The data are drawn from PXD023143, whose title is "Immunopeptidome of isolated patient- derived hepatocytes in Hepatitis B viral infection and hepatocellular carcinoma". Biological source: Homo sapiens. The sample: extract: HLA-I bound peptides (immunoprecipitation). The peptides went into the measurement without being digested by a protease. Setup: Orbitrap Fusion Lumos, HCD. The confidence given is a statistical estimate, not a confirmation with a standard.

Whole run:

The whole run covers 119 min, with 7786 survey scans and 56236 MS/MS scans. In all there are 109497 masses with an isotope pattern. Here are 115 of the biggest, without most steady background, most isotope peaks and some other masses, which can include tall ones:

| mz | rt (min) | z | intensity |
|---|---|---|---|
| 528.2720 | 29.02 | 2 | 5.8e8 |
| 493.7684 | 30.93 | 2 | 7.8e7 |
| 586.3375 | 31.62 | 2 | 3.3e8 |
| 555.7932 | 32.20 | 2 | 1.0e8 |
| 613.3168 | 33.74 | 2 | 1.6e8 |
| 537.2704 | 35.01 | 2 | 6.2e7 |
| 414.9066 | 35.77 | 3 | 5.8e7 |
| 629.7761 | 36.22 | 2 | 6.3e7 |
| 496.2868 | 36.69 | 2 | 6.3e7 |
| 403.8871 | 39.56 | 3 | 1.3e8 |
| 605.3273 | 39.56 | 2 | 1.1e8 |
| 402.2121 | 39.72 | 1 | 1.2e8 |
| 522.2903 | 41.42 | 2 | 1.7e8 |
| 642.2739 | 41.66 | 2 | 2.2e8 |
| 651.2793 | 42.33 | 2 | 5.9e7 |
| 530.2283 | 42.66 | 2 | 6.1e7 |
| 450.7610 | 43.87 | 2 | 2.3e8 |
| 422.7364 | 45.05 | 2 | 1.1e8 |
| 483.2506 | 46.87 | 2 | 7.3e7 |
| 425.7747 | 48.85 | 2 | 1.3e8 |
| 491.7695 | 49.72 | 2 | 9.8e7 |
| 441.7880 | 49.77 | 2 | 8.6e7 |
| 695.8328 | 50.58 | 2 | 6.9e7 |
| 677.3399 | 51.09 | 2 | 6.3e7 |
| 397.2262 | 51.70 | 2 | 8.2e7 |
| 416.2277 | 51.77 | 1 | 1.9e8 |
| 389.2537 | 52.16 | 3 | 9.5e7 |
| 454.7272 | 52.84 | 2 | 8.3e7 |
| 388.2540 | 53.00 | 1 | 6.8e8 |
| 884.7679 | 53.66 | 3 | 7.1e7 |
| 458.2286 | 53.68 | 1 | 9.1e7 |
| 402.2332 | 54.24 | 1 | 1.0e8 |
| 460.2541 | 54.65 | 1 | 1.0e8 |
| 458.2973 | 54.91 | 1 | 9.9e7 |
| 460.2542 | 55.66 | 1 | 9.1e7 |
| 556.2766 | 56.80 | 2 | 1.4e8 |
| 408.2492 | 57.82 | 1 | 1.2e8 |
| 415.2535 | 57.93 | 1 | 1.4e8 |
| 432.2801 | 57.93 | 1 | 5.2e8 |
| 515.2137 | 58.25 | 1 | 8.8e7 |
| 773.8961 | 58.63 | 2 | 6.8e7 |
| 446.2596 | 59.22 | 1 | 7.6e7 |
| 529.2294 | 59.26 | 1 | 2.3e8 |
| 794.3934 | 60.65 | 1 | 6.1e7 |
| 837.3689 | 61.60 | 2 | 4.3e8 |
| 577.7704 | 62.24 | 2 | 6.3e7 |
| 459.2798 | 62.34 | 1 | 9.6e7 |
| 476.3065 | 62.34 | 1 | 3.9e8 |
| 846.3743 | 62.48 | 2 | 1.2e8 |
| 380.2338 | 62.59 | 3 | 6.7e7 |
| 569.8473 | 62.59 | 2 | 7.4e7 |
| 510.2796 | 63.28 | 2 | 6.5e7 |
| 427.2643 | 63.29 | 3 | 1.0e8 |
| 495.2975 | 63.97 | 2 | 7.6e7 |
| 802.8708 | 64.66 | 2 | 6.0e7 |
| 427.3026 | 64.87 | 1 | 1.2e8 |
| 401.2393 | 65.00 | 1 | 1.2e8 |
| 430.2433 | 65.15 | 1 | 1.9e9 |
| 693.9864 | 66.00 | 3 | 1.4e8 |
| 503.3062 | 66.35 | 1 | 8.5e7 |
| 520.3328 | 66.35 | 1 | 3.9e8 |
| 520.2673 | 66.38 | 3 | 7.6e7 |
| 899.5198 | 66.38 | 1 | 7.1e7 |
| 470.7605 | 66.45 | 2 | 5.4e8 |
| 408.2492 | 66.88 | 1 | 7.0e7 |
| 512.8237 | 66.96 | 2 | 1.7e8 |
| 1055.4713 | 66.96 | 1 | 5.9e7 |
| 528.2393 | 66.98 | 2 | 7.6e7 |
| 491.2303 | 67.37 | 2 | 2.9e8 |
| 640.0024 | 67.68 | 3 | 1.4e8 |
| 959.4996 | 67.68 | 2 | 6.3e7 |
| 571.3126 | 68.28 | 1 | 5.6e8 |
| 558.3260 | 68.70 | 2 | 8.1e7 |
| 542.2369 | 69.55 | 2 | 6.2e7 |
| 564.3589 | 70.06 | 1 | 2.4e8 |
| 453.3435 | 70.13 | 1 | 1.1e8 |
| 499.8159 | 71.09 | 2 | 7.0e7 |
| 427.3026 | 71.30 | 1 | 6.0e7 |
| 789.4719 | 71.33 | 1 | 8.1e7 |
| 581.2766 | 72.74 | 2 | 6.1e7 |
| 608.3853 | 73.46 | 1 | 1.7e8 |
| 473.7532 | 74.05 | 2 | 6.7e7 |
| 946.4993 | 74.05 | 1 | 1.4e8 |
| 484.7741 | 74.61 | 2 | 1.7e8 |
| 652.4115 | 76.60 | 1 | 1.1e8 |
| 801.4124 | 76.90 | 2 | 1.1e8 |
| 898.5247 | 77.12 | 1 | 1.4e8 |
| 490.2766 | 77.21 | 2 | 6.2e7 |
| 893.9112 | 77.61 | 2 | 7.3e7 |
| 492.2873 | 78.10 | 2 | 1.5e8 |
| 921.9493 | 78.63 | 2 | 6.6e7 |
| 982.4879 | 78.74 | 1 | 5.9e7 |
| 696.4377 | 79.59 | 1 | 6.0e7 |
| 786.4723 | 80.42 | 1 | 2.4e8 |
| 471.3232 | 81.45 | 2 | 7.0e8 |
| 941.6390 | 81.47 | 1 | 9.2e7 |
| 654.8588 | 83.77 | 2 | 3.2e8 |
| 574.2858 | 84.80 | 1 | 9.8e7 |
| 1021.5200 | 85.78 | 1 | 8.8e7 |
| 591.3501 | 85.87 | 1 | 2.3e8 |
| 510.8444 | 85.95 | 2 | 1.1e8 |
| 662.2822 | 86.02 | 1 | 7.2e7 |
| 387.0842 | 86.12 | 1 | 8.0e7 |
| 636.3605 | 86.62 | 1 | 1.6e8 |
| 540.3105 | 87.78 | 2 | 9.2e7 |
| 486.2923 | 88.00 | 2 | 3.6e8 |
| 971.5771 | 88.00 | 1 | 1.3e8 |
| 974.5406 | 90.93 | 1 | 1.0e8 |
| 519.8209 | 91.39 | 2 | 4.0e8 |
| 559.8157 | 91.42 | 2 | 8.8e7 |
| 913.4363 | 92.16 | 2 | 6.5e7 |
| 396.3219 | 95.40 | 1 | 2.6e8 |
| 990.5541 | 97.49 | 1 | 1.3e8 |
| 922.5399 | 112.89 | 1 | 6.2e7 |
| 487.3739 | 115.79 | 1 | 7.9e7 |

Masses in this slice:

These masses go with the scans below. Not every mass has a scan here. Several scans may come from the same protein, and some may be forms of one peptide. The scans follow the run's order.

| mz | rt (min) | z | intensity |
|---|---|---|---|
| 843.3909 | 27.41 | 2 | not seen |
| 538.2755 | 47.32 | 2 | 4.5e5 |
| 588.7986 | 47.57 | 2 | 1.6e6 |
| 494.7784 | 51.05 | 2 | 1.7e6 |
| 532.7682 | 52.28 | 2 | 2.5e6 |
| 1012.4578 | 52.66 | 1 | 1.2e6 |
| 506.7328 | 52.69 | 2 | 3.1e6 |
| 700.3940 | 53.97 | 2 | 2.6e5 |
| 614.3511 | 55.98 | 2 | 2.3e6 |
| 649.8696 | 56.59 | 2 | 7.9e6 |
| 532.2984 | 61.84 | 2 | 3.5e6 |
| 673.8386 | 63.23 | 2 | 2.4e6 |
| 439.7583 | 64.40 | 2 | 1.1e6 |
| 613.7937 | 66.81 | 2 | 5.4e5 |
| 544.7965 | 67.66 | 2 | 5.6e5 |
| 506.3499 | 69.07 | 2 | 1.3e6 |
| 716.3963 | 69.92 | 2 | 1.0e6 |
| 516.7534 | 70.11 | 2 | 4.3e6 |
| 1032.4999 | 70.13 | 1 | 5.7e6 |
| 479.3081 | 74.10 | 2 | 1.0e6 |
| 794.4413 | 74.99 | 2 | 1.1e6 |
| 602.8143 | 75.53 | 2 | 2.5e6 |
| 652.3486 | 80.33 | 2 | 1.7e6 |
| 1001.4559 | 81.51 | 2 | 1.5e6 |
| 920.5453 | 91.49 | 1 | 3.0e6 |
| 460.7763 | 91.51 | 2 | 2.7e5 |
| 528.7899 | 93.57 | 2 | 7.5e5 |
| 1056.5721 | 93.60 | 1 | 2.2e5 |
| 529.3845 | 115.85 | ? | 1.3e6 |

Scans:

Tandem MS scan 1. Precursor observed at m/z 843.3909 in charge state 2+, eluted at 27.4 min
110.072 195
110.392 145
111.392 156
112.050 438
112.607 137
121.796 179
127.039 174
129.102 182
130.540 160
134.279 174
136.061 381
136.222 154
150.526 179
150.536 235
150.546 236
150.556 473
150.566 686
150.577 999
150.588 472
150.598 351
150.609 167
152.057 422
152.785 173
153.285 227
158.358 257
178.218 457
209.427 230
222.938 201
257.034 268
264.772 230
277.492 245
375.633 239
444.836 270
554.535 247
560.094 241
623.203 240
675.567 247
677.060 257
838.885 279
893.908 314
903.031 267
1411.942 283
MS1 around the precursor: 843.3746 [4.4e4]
Top candidate: no peptide assigned

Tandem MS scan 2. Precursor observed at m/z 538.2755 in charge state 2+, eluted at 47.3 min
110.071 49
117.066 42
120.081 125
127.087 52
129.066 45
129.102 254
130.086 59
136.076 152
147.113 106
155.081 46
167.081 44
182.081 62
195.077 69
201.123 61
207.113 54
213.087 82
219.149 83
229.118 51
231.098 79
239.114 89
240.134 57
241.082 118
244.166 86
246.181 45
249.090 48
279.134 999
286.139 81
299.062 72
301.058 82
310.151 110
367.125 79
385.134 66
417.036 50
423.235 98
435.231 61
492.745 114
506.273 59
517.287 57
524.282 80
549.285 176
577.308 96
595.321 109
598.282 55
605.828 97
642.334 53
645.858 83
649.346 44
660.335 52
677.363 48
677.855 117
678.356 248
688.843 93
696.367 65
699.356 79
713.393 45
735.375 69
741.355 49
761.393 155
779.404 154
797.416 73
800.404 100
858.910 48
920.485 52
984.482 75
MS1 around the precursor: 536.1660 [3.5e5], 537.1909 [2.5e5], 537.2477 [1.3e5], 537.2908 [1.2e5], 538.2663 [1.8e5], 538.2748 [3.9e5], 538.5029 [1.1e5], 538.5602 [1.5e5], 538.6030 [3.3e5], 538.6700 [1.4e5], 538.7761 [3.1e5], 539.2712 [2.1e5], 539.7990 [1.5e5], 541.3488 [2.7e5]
Top candidate: THALTATTPY [99%]
Peak identities:
y1 182.081
y2 279.134
b2 239.114
b3 310.151
b4 423.235
b5 524.282
b6 595.321
b7 696.367
b8 797.416
b5-H2O 506.273
b6-H2O 577.308
b7-H2O 678.356
b8-H2O 779.404
imm. H 110.071
imm. Y 136.076

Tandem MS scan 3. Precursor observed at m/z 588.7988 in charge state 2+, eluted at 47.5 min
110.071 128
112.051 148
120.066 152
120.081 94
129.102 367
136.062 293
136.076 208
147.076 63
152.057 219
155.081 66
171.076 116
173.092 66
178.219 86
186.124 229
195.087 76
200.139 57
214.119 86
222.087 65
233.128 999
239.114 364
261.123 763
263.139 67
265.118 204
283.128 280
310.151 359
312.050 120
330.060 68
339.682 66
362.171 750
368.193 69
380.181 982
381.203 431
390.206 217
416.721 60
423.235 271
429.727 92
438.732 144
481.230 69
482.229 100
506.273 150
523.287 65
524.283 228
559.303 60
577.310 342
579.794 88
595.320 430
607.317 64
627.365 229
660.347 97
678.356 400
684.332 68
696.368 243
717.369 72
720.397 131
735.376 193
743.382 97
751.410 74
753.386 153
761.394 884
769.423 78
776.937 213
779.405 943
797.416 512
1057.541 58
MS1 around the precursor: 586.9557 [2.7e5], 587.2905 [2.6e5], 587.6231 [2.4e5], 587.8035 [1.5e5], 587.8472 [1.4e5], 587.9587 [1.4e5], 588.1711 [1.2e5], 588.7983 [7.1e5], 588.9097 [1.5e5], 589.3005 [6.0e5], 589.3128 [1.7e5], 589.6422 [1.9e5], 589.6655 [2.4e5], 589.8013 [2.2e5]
Compared with scan 2, this peptide measures about 101.05 Da heavier. Recurring here: that scan's b2, b3, b4, b5, b6, b7 and b8. Shifted by that mass: that scan's y1 to 283.128 (y2 here), y2 to 380.181 (y3 here).
Top candidate: THALTATTPYT [99%]
Peak identities:
y1 120.066
y2 283.128
y3 380.181
y4 481.230
b2 239.114
b3 310.151
b4 423.235
b5 524.283
b6 595.320
b7 696.368
b8 797.416
b10 1057.541
y2-H2O 265.118
y3-H2O 362.171
b5-H2O 506.273
b6-H2O 577.310
b7-H2O 678.356
b7-H2O^2+ 339.682
b8-H2O 779.405
b8-H2O^2+ 390.206
b9-H2O^2+ 438.732
a8 769.423
prec-H2O^2+ 579.794
internal TA-H2O 155.081
internal TA 173.092
internal PY-CO 233.128
internal PY 261.123
imm. H 110.071
imm. Y 136.076

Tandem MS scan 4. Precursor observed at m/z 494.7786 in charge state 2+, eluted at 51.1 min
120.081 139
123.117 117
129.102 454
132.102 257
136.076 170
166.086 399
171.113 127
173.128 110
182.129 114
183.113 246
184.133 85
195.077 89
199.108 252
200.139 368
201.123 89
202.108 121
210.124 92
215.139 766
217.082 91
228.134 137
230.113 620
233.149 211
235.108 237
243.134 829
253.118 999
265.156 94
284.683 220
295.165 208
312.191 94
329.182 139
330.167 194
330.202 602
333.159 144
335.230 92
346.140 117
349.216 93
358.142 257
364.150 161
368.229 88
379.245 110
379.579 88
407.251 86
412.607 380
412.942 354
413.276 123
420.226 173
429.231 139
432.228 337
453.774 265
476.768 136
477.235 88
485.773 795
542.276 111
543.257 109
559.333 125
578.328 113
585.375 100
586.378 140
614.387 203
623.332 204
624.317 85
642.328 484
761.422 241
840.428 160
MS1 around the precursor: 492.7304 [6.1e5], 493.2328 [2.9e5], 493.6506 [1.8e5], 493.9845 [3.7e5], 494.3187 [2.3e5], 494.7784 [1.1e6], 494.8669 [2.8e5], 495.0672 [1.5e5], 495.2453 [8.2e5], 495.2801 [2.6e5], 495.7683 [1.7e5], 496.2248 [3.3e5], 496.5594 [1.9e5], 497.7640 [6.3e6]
Top candidate: QVM[+15.9949]GKVPTI [99%]
Peak identities:
y1 132.102
y2 233.149
y3 330.202
y6 614.387
y7 761.422
b2 228.134
b8^2+ 429.231
y2-H2O 215.139
y3-H2O 312.191
b2-H2O 210.124
b3-NH3 358.142
b5-H2O 542.276
b5-NH3 543.257
b6-NH3 642.328
b8-NH3 840.428
b8-H2O^2+ 420.226
a2 200.139
prec-H2O^2+ 485.773
internal M[+15.9949]GK 333.159
internal VM[+15.9949]GK 432.228

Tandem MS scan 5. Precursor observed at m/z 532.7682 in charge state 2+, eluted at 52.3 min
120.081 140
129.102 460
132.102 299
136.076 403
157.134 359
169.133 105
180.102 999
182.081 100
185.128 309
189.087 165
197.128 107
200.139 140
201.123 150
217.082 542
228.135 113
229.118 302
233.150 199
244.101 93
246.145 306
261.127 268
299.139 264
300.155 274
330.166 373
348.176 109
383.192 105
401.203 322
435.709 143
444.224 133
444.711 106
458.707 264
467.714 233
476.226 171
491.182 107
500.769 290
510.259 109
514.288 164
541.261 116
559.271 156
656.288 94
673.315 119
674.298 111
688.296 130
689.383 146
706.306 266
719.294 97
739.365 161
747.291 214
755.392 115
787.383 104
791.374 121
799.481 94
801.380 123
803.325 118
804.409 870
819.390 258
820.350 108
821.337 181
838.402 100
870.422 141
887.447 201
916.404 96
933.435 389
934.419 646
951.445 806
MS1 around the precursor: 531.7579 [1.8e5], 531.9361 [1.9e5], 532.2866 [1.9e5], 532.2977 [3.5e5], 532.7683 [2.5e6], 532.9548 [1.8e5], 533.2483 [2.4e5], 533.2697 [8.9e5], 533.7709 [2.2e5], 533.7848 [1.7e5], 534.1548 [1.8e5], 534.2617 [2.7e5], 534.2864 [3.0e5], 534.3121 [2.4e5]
Top candidate: IM[+15.9949]DDKSLNI [99%]
Peak identities:
y1 132.102
y2 246.145
y6 689.383
y7 804.409
y8 951.445
y8^2+ 476.226
b2 261.127
b4 491.182
b6 706.306
b7 819.390
b8 933.435
y2-H2O 228.135
y2-NH3 229.118
y7-NH3 787.383
y8-CH4SO 887.447
y8-NH3 934.419
y8-CH4SO^2+ 444.224
y8-NH3^2+ 467.714
b2-CH4SO 197.128
b6-H2O 688.296
b7-CH4SO 755.392
b7-H2O 801.380
b8-NH3 916.404
b8-NH3^2+ 458.707
prec-CH4SO^2+ 500.769

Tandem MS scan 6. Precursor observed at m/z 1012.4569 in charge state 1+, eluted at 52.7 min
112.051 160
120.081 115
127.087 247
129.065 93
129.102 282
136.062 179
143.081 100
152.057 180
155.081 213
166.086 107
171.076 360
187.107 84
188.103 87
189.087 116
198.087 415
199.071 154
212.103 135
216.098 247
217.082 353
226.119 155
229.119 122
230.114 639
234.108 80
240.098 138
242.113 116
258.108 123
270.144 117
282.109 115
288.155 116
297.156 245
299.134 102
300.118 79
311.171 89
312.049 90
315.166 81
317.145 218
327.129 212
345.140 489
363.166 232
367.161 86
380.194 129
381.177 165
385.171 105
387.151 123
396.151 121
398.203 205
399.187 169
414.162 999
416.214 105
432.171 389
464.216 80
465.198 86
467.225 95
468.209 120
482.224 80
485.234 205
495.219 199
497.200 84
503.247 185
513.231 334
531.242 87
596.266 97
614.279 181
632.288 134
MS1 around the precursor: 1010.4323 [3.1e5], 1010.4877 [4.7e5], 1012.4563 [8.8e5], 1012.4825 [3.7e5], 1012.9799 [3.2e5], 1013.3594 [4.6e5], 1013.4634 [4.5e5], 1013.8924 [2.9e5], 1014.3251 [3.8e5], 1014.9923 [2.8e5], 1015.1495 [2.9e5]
Top candidate: SEQSVTQSF [99%]
Peak identities:
y1 166.086
y3 381.177
y4 482.224
b2 217.082
b3 345.140
b4 432.171
b5 531.242
b6 632.288
y3-H2O 363.166
y4-H2O 464.216
y4-NH3 465.198
b4-H2O 414.162
b5-H2O 513.231
b6-H2O 614.279
a2 189.087
a3 317.145
a5 503.247
internal SVT-H2O 270.144
internal SVT 288.155
internal QSV-H2O 297.156
internal QSV 315.166
internal QSVT 416.214
imm. F 120.081

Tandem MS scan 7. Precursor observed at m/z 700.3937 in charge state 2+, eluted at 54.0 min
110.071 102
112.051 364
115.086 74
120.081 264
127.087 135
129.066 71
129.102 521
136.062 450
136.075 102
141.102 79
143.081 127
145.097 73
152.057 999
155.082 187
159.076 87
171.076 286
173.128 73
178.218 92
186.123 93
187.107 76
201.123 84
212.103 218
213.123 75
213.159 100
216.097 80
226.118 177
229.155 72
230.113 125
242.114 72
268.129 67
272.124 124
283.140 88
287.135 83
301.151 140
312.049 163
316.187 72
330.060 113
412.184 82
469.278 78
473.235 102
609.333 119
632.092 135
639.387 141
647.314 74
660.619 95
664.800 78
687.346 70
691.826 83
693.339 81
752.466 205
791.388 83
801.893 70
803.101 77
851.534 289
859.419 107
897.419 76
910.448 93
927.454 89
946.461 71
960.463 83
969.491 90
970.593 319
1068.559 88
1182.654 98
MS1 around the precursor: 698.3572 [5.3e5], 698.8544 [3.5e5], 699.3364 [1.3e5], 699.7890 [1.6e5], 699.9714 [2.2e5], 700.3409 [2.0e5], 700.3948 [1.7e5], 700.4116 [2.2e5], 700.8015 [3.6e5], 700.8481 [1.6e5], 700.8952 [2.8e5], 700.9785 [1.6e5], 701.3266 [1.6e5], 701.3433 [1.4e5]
Top candidate: ASAAEPVGSKAVLVT [90%]
Peak identities:
y10 970.593
b2 159.076
b3 230.113
b4 301.151
b11 969.491
b12 1068.559
y2-H2O 201.123
b3-H2O 212.103
b4-H2O 283.140
b5-H2O 412.184

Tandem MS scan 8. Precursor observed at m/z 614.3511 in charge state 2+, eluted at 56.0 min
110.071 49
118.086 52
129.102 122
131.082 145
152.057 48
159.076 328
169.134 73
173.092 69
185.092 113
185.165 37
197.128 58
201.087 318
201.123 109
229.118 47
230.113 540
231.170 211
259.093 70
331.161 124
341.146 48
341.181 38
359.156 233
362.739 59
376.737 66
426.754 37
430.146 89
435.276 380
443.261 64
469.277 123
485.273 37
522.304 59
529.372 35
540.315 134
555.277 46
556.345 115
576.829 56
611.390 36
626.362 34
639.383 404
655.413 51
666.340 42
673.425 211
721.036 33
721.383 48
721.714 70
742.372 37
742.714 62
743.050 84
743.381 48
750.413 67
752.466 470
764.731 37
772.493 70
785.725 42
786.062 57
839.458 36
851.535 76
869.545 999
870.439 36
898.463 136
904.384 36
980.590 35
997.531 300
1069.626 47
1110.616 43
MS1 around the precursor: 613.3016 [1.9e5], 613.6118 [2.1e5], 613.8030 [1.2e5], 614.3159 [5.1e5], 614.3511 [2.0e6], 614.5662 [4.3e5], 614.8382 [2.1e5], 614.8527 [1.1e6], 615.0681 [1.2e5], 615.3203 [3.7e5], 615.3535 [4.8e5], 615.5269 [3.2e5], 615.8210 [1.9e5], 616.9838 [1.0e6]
Top candidate: SAAEPVGSKAVLV [99%]
Peak identities:
y1 118.086
y2 231.170
y5 529.372
y7 673.425
y8 772.493
y9 869.545
y9^2+ 435.276
y11 1069.626
b2 159.076
b3 230.113
b4 359.156
b6 555.277
b10 898.463
b11 997.531
b12 1110.616
y7-H2O 655.413
y9-H2O 851.535
b4-H2O 341.146
a2 131.082
a4 331.161
internal PV-CO 169.134
internal AE-CO 173.092
internal PV 197.128
internal AE 201.087
internal PVGS 341.181
internal PVGSK 469.277
internal PVGSKA 540.315

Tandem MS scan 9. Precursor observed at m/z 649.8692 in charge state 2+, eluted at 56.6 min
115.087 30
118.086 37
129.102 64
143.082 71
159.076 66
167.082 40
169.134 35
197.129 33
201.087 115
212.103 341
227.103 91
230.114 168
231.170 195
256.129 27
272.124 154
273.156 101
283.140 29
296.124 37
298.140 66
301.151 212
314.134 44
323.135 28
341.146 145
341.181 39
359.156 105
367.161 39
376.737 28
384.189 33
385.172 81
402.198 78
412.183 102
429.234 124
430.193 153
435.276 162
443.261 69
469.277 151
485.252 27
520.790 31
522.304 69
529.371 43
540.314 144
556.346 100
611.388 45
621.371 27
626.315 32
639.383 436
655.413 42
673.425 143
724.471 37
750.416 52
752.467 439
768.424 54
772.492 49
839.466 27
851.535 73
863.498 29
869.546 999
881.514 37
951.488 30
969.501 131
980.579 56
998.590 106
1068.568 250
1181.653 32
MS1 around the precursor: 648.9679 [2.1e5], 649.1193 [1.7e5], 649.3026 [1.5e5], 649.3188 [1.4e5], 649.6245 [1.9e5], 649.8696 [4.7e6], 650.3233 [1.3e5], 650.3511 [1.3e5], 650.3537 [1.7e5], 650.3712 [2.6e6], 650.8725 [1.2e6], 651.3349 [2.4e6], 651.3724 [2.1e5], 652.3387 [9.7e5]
Relative to scan 8, the neutral mass is about 71.04 Da heavier. Recurring here: scan 8's y1, y2, y5, y7, y8, y9 and y9^2+. Moved by the same mass: that scan's b2 to 230.114 (b3 here), b3 to 301.151 (b4 here), b4 to 430.193 (b5 here), b6 to 626.315 (b7 here), b10 to 969.501 (b11 here).
Top candidate: ASAAEPVGSKAVLV [99%]
Peak identities:
y1 118.086
y2 231.170
y5 529.371
y7 673.425
y8 772.492
y9 869.546
y9^2+ 435.276
y10 998.590
b2 159.076
b3 230.114
b4 301.151
b5 430.193
b7 626.315
b11 969.501
b11^2+ 485.252
b12 1068.568
b13 1181.653
y7-H2O 655.413
y9-H2O 851.535
y10-H2O 980.579
b3-H2O 212.103
b4-H2O 283.140
b5-H2O 412.183
b11-H2O 951.488
a4 273.156
a5 402.198
internal AA-CO 115.087
internal AA 143.082
internal PV-CO 169.134
internal PV 197.129
internal AE 201.087
internal EP 227.103
internal AAE 272.124
internal AEP 298.140
internal PVGS 341.181
internal SAAE 359.156
internal PVGSK 469.277
internal PVGSKA 540.314

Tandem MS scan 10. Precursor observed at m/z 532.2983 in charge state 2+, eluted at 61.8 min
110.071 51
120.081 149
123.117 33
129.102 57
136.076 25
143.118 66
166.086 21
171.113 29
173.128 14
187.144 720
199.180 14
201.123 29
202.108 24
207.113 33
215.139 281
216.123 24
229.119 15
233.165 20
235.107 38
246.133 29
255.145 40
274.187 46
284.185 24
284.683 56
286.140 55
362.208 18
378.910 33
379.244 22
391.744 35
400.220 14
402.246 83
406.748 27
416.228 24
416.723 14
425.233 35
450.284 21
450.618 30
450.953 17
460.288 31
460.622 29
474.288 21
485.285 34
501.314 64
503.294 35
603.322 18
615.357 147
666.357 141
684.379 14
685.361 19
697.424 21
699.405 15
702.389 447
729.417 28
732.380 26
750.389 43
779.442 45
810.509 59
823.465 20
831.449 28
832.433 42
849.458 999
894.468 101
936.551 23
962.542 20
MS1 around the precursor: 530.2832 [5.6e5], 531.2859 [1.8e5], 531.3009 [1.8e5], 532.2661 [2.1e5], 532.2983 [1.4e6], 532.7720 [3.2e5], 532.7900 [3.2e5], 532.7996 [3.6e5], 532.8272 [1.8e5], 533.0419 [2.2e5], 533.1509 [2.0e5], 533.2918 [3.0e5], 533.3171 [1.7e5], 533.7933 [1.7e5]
Top candidate: TLFSNVQRV [99%]
Peak identities:
y2 274.187
y3 402.246
y4 501.314
y5 615.357
y6 702.389
y7 849.458
y7^2+ 425.233
y8 962.542
b2 215.139
b3 362.208
y6-H2O 684.379
y6-NH3 685.361
y7-H2O 831.449
y7-NH3 832.433
y7-H2O^2+ 416.228
y7-NH3^2+ 416.723
a2 187.144
internal FS-CO 207.113
internal FS 235.107
imm. F 120.081
Looks chimeric with: KLDQVIIHV (2+), giving y2 255.145, b6 697.424, b7 810.509, y7 823.465, y8 936.551

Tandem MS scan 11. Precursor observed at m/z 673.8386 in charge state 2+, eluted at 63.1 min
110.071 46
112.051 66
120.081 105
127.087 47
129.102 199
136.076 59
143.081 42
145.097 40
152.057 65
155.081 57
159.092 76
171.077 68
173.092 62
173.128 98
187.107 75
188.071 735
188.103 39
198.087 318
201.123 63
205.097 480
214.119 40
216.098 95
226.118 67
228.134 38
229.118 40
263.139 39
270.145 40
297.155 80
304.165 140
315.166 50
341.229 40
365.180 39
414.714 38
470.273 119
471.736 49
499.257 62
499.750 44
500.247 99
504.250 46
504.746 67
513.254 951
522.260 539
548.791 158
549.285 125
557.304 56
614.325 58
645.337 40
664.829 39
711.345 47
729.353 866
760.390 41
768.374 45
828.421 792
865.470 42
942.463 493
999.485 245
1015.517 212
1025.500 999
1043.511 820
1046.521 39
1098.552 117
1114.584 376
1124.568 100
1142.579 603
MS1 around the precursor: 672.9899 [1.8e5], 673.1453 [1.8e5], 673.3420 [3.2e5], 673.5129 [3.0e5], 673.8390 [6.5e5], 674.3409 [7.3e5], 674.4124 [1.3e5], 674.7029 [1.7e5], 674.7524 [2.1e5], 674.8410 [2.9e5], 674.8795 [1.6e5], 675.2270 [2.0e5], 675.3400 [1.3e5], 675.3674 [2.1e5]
Top candidate: RALESGDVNTVW [99%]
Peak identities:
y1 205.097
y2 304.165
b3 341.229
b4 470.273
b5 557.304
b6 614.325
b7 729.353
b7^2+ 365.180
b8 828.421
b8^2+ 414.714
b9 942.463
b9^2+ 471.736
b10 1043.511
b10^2+ 522.260
b11 1142.579
b7-H2O 711.345
b10-H2O 1025.500
b10-H2O^2+ 513.254
b11-H2O 1124.568
a10 1015.517
a11 1114.584
prec-H2O^2+ 664.829
internal TV-CO 173.128
internal NT-CO 188.103
internal NT-H2O 198.087
internal TV 201.123
internal VN 214.119
internal NT 216.098
internal VNT-H2O 297.155
internal VNT 315.166
imm. W 159.092

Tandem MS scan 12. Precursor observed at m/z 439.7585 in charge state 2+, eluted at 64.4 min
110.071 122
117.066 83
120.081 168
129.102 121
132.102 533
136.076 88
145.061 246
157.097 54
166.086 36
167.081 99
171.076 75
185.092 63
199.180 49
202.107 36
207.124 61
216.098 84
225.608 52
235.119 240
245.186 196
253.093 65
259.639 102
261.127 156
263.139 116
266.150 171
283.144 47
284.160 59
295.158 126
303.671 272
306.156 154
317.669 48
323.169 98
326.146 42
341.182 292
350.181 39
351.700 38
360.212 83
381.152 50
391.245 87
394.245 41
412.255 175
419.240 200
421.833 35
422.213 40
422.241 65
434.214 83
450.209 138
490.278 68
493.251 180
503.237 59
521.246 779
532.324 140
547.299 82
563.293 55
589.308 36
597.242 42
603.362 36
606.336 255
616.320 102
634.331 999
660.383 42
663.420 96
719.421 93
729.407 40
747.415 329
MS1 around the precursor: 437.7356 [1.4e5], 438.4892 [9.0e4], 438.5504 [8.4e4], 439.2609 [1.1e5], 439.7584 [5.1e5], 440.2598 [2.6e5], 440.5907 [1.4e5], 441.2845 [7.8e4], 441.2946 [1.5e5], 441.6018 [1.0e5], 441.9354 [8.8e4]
Top candidate: SGAPHAILL [98%]
Peak identities:
y1 132.102
y2 245.186
y6 663.420
b2 145.061
b3 216.098
b5 450.209
b5^2+ 225.608
b6 521.246
b6^2+ 261.127
b7 634.331
b7^2+ 317.669
b8 747.415
b6-H2O 503.237
b7-H2O 616.320
b8-H2O 729.407
a2 117.066
a5 422.213
a6 493.251
a7 606.336
a8 719.421
internal PH-CO 207.124
internal PH 235.119
internal APH 306.156
internal PHAI 419.240
internal PHAIL 532.324
imm. H 110.071

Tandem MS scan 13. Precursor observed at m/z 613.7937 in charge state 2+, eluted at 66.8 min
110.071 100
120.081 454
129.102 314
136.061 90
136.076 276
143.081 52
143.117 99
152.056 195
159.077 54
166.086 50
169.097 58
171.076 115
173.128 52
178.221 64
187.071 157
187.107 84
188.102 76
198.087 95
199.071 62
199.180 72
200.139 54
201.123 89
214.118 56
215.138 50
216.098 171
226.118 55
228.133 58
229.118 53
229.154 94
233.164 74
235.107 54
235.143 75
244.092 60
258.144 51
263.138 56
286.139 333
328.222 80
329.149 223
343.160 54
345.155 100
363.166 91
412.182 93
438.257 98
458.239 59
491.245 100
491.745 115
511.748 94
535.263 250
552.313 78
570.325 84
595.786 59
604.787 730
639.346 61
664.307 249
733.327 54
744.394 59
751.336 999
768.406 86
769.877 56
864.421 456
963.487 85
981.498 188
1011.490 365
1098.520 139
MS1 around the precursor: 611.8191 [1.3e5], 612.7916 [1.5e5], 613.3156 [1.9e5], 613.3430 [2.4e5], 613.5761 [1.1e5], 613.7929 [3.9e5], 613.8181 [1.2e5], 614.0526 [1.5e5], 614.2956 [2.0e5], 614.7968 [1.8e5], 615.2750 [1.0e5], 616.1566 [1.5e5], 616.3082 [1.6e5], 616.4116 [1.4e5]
Top candidate: QSFLSESRSW [99%]
Peak identities:
y4 535.263
y5 664.307
y6 751.336
y7 864.421
y8 1011.490
y9 1098.520
b2 216.098
b3 363.166
b9^2+ 511.748
y6-H2O 733.327
b2-H2O 198.087
b2-NH3 199.071
b3-H2O 345.155
b4-H2O 458.239
a2 188.102
prec-H2O^2+ 604.787
internal LS-CO 173.128
internal LS 201.123
internal SF 235.107
imm. F 120.081

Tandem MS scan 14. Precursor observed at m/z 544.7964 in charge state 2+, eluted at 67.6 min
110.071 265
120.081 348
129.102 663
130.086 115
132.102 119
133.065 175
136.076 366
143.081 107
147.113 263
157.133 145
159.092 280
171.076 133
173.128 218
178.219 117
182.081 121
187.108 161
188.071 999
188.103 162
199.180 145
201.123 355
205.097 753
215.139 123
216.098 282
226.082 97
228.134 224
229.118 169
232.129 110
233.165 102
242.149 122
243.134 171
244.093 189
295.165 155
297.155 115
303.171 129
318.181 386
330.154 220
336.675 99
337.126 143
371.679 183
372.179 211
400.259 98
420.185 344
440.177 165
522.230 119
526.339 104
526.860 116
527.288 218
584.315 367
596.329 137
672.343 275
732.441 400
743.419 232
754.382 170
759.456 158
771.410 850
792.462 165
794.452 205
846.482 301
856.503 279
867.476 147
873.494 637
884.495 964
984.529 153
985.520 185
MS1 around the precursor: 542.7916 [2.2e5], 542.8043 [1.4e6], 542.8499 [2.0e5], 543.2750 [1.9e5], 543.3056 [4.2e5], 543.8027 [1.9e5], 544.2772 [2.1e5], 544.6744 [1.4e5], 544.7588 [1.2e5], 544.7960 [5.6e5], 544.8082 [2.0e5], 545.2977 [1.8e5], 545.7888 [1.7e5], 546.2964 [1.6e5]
Top candidate: NTNSRVVLW [99%]
Peak identities:
y1 205.097
y2 318.181
y6 759.456
y7 873.494
b2 216.098
b6 672.343
b6^2+ 336.675
b7 771.410
b8 884.495
b7-NH3 754.382
b8-NH3 867.476
a2 188.103
a7 743.419
a8 856.503
imm. W 159.092

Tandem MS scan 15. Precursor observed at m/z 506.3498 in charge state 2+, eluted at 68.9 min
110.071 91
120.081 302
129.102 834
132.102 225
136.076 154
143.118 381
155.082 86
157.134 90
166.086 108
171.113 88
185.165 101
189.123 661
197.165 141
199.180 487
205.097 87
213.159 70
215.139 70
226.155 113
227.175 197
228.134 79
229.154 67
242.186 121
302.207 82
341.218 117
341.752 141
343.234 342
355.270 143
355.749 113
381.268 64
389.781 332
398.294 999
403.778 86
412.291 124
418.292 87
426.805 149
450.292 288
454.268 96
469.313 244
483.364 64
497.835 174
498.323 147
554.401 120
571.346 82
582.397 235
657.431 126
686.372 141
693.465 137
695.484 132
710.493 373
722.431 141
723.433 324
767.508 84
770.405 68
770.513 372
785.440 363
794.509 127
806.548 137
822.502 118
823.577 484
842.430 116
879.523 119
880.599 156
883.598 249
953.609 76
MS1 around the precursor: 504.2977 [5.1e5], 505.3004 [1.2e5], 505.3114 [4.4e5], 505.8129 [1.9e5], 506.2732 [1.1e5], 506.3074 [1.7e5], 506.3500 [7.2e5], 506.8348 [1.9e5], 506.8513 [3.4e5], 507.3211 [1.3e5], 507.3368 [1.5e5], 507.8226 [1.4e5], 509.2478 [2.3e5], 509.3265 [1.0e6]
Top candidate: KLLKNLIGI [99%]
Peak identities:
y1 132.102
y2 189.123
y3 302.207
y6 657.431
y7 770.513
y8 883.598
b2 242.186
b3 355.270
b4 483.364
b6 710.493
b6^2+ 355.749
b7 823.577
b7^2+ 412.291
b8 880.599
y2-H2O 171.113
b6-NH3 693.465
b7-NH3 806.548
b7-NH3^2+ 403.778
prec-NH3^2+ 497.835
internal NLI 341.218
internal LLKN 469.313

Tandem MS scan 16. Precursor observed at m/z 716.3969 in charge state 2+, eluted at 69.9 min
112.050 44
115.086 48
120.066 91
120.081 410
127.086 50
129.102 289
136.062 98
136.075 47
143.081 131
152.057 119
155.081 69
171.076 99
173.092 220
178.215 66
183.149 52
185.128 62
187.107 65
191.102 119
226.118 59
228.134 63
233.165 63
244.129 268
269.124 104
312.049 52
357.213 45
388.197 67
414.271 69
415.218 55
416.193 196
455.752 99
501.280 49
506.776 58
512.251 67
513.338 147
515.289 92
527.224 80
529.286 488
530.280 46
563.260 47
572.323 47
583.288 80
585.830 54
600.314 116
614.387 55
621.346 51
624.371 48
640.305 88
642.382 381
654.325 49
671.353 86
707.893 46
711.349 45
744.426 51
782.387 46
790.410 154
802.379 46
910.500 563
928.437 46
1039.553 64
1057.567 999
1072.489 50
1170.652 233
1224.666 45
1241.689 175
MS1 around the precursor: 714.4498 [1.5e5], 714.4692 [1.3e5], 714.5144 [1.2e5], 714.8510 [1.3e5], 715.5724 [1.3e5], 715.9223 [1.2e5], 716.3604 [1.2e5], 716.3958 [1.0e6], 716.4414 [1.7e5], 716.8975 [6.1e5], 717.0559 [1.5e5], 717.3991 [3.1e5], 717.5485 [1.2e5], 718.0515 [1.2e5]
Top candidate: KVSVVEPGNFIAAT [99%]
Peak identities:
y1 120.066
y2 191.102
y8 790.410
b4 414.271
b5 513.338
b6 642.382
b9 910.500
b9^2+ 455.752
b10 1057.567
b10^2+ 529.286
b11 1170.652
b11^2+ 585.830
b12 1241.689
b12^2+ 621.346
y2-H2O 173.092
y3-H2O 244.129
y4-H2O 357.213
b6-H2O 624.371
b10-H2O 1039.553
b12-NH3 1224.666
a6 614.387
internal AA-CO 115.086
internal PG-CO 127.086
internal AA 143.081
internal PG 155.081
internal IA 185.128
internal VS 187.107
internal PGN 269.124
internal SVVE 415.218
internal PGNF 416.193
internal PGNFIA 600.314
imm. F 120.081

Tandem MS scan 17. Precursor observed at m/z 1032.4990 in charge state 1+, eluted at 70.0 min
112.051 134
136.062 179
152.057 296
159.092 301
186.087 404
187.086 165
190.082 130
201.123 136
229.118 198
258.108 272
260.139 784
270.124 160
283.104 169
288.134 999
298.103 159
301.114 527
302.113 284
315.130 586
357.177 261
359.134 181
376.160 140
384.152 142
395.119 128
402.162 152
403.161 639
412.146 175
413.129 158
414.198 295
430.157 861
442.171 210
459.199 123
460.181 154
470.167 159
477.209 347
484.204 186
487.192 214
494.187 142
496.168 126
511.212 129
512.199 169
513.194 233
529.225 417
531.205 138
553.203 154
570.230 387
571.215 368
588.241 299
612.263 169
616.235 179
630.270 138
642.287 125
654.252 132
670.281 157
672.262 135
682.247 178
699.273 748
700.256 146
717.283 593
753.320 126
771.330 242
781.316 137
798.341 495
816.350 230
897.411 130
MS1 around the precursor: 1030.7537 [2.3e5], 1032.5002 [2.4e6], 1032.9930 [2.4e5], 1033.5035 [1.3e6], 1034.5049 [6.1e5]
Top candidate: TWDGQEVVV [95%]
Peak identities:
b2 288.134
b3 403.161
b4 460.181
b5 588.241
b6 717.283
b7 816.350
b4-H2O 442.171
b5-H2O 570.230
b5-NH3 571.215
b6-H2O 699.273
b6-NH3 700.256
b7-H2O 798.341
b8-H2O 897.411
a2 260.139
internal DGQ 301.114
internal GQE 315.130
internal QEV 357.177
internal WDG 359.134
internal GQEV 414.198
internal DGQE 430.157
internal WDGQ 487.192
imm. W 159.092

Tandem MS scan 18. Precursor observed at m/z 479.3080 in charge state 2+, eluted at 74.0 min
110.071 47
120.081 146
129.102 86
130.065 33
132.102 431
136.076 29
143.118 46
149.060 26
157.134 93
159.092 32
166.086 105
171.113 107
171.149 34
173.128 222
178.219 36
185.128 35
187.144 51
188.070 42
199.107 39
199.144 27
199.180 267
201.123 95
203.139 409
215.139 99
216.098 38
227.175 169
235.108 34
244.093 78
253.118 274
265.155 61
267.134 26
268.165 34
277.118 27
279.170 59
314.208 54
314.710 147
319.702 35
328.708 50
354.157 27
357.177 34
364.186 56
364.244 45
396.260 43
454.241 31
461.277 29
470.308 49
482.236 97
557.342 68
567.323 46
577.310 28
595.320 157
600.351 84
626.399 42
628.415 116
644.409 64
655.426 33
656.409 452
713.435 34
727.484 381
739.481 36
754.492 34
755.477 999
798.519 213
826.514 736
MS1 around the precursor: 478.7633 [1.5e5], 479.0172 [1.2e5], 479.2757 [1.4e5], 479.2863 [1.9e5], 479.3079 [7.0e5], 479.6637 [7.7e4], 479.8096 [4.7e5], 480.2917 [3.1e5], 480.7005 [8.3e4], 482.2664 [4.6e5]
Top candidate: SLIRSVVAL [99%]
Peak identities:
y1 132.102
y2 203.139
y6 644.409
b2 201.123
b3 314.208
b4 470.308
b5 557.342
b5^2+ 279.170
b6 656.409
b6^2+ 328.708
b7 755.477
b8 826.514
y2-H2O 185.128
y6-H2O 626.399
y7-H2O 739.481
b6-H2O^2+ 319.702
a2 173.128
a6 628.415
a7 727.484
a8 798.519
internal VA-CO 143.118
internal VA 171.113
internal VV-CO 171.149
internal VV 199.144
internal LI-CO 199.180
internal LI 227.175

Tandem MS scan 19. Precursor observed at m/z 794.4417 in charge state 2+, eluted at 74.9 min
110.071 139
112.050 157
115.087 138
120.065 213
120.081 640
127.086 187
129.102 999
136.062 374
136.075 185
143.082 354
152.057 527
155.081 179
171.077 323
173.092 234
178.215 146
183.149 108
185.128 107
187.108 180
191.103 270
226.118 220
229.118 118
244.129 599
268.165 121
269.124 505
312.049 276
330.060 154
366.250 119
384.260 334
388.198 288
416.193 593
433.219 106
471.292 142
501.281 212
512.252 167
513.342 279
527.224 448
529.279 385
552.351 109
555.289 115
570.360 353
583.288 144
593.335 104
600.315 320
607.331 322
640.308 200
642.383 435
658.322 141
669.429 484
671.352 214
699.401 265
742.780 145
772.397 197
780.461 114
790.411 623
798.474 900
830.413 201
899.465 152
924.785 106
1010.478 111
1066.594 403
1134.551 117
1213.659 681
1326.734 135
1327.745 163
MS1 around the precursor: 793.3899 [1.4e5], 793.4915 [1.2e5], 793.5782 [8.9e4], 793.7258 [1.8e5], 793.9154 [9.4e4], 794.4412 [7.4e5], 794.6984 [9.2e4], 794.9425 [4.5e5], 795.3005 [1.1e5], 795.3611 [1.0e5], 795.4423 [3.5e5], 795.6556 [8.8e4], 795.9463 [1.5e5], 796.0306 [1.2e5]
Compared with scan 16, this peptide measures about 156.09 Da heavier. Recurring here: scan 16's y1, y2 and y8. Moved by the same mass: that scan's b4 to 570.360 (b6 here), b5 to 669.429 (b7 here), b6 to 798.474 (b8 here), b9 to 1066.594 (b11 here), b10 to 1213.659 (b12 here).
Top candidate: GVKVSVVEPGNFIAAT [99%]
Peak identities:
y1 120.065
y2 191.103
y8 790.411
b4 384.260
b5 471.292
b6 570.360
b7 669.429
b8 798.474
b11 1066.594
b12 1213.659
b12^2+ 607.331
b13 1326.734
b14^2+ 699.401
y2-H2O 173.092
y3-H2O 244.129
y8-H2O 772.397
b3-NH3 268.165
b4-H2O 366.250
b6-H2O 552.351
b8-H2O 780.461
a2 129.102
internal AA-CO 115.087
internal PG-CO 127.086
internal AA 143.082
internal PG 155.081
internal IA 185.128
internal VS 187.108
internal VE 229.118
internal PGN 269.124
internal PGNF 416.193
internal PGNFI 529.279
internal PGNFIA 600.315
imm. F 120.081
b13 M+1 1327.745

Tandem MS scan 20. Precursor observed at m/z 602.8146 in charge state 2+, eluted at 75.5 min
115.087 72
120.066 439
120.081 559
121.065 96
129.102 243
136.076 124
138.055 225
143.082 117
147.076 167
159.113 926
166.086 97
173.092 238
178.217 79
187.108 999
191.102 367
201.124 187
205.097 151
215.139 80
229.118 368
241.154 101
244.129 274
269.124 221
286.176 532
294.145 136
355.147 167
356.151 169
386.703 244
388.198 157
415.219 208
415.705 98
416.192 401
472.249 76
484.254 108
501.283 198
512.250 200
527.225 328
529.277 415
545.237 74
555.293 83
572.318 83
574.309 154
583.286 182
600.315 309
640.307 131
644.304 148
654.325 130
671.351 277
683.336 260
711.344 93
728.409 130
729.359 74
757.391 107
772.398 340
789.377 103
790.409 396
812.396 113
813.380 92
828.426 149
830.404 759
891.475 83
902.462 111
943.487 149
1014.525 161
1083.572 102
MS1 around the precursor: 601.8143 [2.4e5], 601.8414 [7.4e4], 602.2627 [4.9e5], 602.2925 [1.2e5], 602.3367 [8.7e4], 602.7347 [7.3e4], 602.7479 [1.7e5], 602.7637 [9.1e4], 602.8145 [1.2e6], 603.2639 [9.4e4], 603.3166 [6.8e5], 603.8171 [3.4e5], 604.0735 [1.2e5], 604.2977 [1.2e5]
Against scan 16, this peptide measures about 227.16 Da lighter. Recurring here: scan 16's y1, y2 and y8. Shifted by that mass: that scan's b4 to 187.108 (b2 here), b5 to 286.176 (b3 here), b6 to 415.219 (b4 here), b9 to 683.336 (b7 here), b10 to 830.404 (b8 here).
Top candidate: SVVEPGNFIAAT [99%]
Peak identities:
y1 120.066
y2 191.102
y8 790.409
b2 187.108
b3 286.176
b4 415.219
b7 683.336
b8 830.404
b9 943.487
b10 1014.525
y2-H2O 173.092
y3-H2O 244.129
y8-H2O 772.398
b8-H2O 812.396
b8-NH3 813.380
a2 159.113
internal AA-CO 115.087
internal AA 143.082
internal VE-CO 201.124
internal VE 229.118
internal PGN 269.124
internal PGNF 416.192
internal PGNFI 529.277
internal PGNFIA 600.315
imm. F 120.081

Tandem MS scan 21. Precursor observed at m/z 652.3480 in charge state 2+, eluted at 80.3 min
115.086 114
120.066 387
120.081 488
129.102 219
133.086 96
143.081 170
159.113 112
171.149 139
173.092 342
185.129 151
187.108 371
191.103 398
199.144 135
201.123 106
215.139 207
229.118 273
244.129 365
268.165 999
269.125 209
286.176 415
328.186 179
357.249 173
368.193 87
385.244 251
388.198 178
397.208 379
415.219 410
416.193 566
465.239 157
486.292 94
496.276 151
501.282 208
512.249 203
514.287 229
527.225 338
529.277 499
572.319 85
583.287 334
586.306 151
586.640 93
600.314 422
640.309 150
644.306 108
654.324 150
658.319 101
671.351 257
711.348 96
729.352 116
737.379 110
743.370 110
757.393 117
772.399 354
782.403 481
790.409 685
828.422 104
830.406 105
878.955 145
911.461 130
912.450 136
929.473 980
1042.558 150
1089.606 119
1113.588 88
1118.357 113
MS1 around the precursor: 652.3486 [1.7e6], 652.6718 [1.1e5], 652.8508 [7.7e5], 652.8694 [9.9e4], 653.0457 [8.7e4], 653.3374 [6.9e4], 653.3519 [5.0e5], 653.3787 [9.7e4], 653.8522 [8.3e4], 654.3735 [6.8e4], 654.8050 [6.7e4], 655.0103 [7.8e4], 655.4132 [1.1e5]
Against scan 20, this peptide measures about 99.07 Da heavier. The peaks in common include that scan's y1, y2 and y8. Moved by the same mass: that scan's b2 to 286.176 (b3 here), b3 to 385.244 (b4 here), b4 to 514.287 (b5 here), b7 to 782.403 (b8 here), b8 to 929.473 (b9 here).
Top candidate: VSVVEPGNFIAAT [99%]
Peak identities:
y1 120.066
y2 191.103
y8 790.409
b2 187.108
b3 286.176
b4 385.244
b5 514.287
b8 782.403
b9 929.473
b10 1042.558
b11 1113.588
y2-H2O 173.092
y3-H2O 244.129
y8-H2O 772.399
b3-H2O 268.165
b5-H2O 496.276
b9-H2O 911.461
b9-NH3 912.450
a2 159.113
a4 357.249
a5 486.292
internal AA-CO 115.086
internal AA 143.081
internal VV-CO 171.149
internal IA 185.129
internal VV 199.144
internal VE-CO 201.123
internal VE 229.118
internal PGN 269.125
internal VVE 328.186
internal SVVE 415.219
internal PGNF 416.193
internal PGNFI 529.277
internal PGNFIA 600.314
imm. F 120.081

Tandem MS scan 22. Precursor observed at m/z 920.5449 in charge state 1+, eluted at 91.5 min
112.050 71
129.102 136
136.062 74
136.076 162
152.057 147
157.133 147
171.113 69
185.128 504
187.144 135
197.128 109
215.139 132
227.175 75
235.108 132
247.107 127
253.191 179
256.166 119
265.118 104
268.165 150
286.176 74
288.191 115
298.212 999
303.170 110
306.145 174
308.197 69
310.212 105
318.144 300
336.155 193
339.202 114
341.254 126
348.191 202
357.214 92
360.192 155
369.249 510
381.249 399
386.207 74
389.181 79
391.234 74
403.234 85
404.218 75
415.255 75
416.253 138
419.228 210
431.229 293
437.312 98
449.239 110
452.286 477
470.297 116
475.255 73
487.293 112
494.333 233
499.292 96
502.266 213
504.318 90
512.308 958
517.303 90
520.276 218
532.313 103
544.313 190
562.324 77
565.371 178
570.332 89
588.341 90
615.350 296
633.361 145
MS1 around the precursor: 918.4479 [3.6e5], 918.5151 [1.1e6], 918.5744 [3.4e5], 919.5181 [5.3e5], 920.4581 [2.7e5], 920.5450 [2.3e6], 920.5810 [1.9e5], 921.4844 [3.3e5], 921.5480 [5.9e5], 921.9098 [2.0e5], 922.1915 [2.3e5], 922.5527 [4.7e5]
Top candidate: ALLAYTLGV [99%]
Peak identities:
y3 288.191
b2 185.128
b3 298.212
b4 369.249
b5 532.313
b6 633.361
b6-H2O 615.350
a2 157.133
a4 341.254
a5 504.318
internal AYT-H2O 318.144
internal AYT 336.155
internal LAY 348.191
internal LAYT 449.239
imm. Y 136.076

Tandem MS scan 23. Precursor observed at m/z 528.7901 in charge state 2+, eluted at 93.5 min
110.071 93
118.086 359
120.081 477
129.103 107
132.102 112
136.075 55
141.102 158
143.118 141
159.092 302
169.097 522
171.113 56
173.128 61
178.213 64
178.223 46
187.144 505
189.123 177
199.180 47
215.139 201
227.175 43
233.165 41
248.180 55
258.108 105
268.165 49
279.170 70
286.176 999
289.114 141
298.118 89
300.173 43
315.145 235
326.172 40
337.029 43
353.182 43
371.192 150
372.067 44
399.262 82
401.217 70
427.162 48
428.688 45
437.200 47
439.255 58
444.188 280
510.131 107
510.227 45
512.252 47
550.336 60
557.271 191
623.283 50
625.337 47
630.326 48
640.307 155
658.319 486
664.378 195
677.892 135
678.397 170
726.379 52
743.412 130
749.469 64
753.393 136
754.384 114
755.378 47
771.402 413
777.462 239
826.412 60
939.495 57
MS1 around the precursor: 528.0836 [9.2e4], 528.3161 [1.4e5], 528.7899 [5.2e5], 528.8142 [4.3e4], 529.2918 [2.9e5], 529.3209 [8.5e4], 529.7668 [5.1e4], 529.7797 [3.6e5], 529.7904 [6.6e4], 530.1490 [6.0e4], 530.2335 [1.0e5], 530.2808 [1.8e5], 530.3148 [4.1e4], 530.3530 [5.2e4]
Top candidate: TLWQELPAV [99%]
Peak identities:
y1 118.086
y2 189.123
y3 286.176
y4 399.262
b2 215.139
b3 401.217
b5 658.319
b6 771.402
b8 939.495
y2-H2O 171.113
y3-H2O 268.165
b4-NH3 512.252
b5-H2O 640.307
b6-H2O 753.393
a2 187.144
a5 630.326
a6 743.412
internal PA-CO 141.102
internal PA 169.097
internal QE 258.108
internal LW 300.173
internal WQ 315.145
internal QEL-H2O 353.182
internal QEL 371.192
internal WQE 444.188
internal LWQE 557.271
imm. W 159.092

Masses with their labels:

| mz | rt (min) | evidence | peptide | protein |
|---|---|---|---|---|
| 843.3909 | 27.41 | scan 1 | unlabelled | - |
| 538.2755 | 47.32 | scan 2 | THALTATTPY | BDH1 |
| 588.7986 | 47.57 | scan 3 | THALTATTPYT | BDH1 |
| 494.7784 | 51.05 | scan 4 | QVM[+15.9949]GKVPTI | CAP1 |
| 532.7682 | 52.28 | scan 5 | IM[+15.9949]DDKSLNI | IQGAP1 |
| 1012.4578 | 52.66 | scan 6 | SEQSVTQSF | GIMAP8 |
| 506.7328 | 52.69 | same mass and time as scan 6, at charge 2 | SEQSVTQSF | GIMAP8 |
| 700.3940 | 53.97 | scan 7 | ASAAEPVGSKAVLVT | BDH1 |
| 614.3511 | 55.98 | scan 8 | SAAEPVGSKAVLV | BDH1 |
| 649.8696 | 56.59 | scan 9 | ASAAEPVGSKAVLV | BDH1 |
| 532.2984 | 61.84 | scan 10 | TLFSNVQRV | ARHGEF15 |
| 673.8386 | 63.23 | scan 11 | RALESGDVNTVW | IQGAP1 |
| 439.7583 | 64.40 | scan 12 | SGAPHAILL | RETSAT |
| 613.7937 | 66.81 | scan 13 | QSFLSESRSW | GIMAP8 |
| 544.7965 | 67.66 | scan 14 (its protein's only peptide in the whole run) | NTNSRVVLW | TMED2 (rests on one peptide) |
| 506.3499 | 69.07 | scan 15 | KLLKNLIGI | GIMAP8 |
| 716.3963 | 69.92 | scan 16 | KVSVVEPGNFIAAT | BDH1 |
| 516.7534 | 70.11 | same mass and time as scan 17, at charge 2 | TWDGQEVVV | GIMAP8 |
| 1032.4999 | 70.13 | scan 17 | TWDGQEVVV | GIMAP8 |
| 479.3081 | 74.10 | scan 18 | SLIRSVVAL | PSMD7 |
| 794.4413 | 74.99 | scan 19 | GVKVSVVEPGNFIAAT | BDH1 |
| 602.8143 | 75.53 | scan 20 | SVVEPGNFIAAT | BDH1 |
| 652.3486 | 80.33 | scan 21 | VSVVEPGNFIAAT | BDH1 |
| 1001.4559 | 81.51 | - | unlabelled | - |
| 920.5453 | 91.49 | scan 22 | ALLAYTLGV | EEF1A1 (or a close relative) |
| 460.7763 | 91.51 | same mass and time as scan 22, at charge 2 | ALLAYTLGV | EEF1A1 (or a close relative) |
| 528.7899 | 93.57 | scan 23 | TLWQELPAV | ARHGEF15 |
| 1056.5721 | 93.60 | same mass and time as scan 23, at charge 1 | TLWQELPAV | ARHGEF15 |
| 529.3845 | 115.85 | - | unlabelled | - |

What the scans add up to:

- Scans 2, 3, 7, 8, 9, 16, 19, 20 and 21: 9 peptides of D-beta-hydroxybutyrate dehydrogenase, mitochondrial (BDH1, Q02338). These scans cover residues 47-61, 230-245 and 303-313 of its 343 residues.
- Scans 5 and 11: 2 peptides of Ras GTPase-activating-like protein IQGAP1 (IQGAP1, P46940). These scans cover residues 465-476 and 1079-1087 of its 1657 residues.
- Scans 6, 13, 15 and 17: 4 peptides of GTPase IMAP family member 8 (GIMAP8, Q8ND71). These scans cover residues 278-293, 483-491 and 655-663 of its 665 residues.
- Scans 10 and 23: 2 peptides of Rho guanine nucleotide exchange factor 15 (ARHGEF15, O94989). These scans cover residues 394-402 and 460-468 of its 841 residues.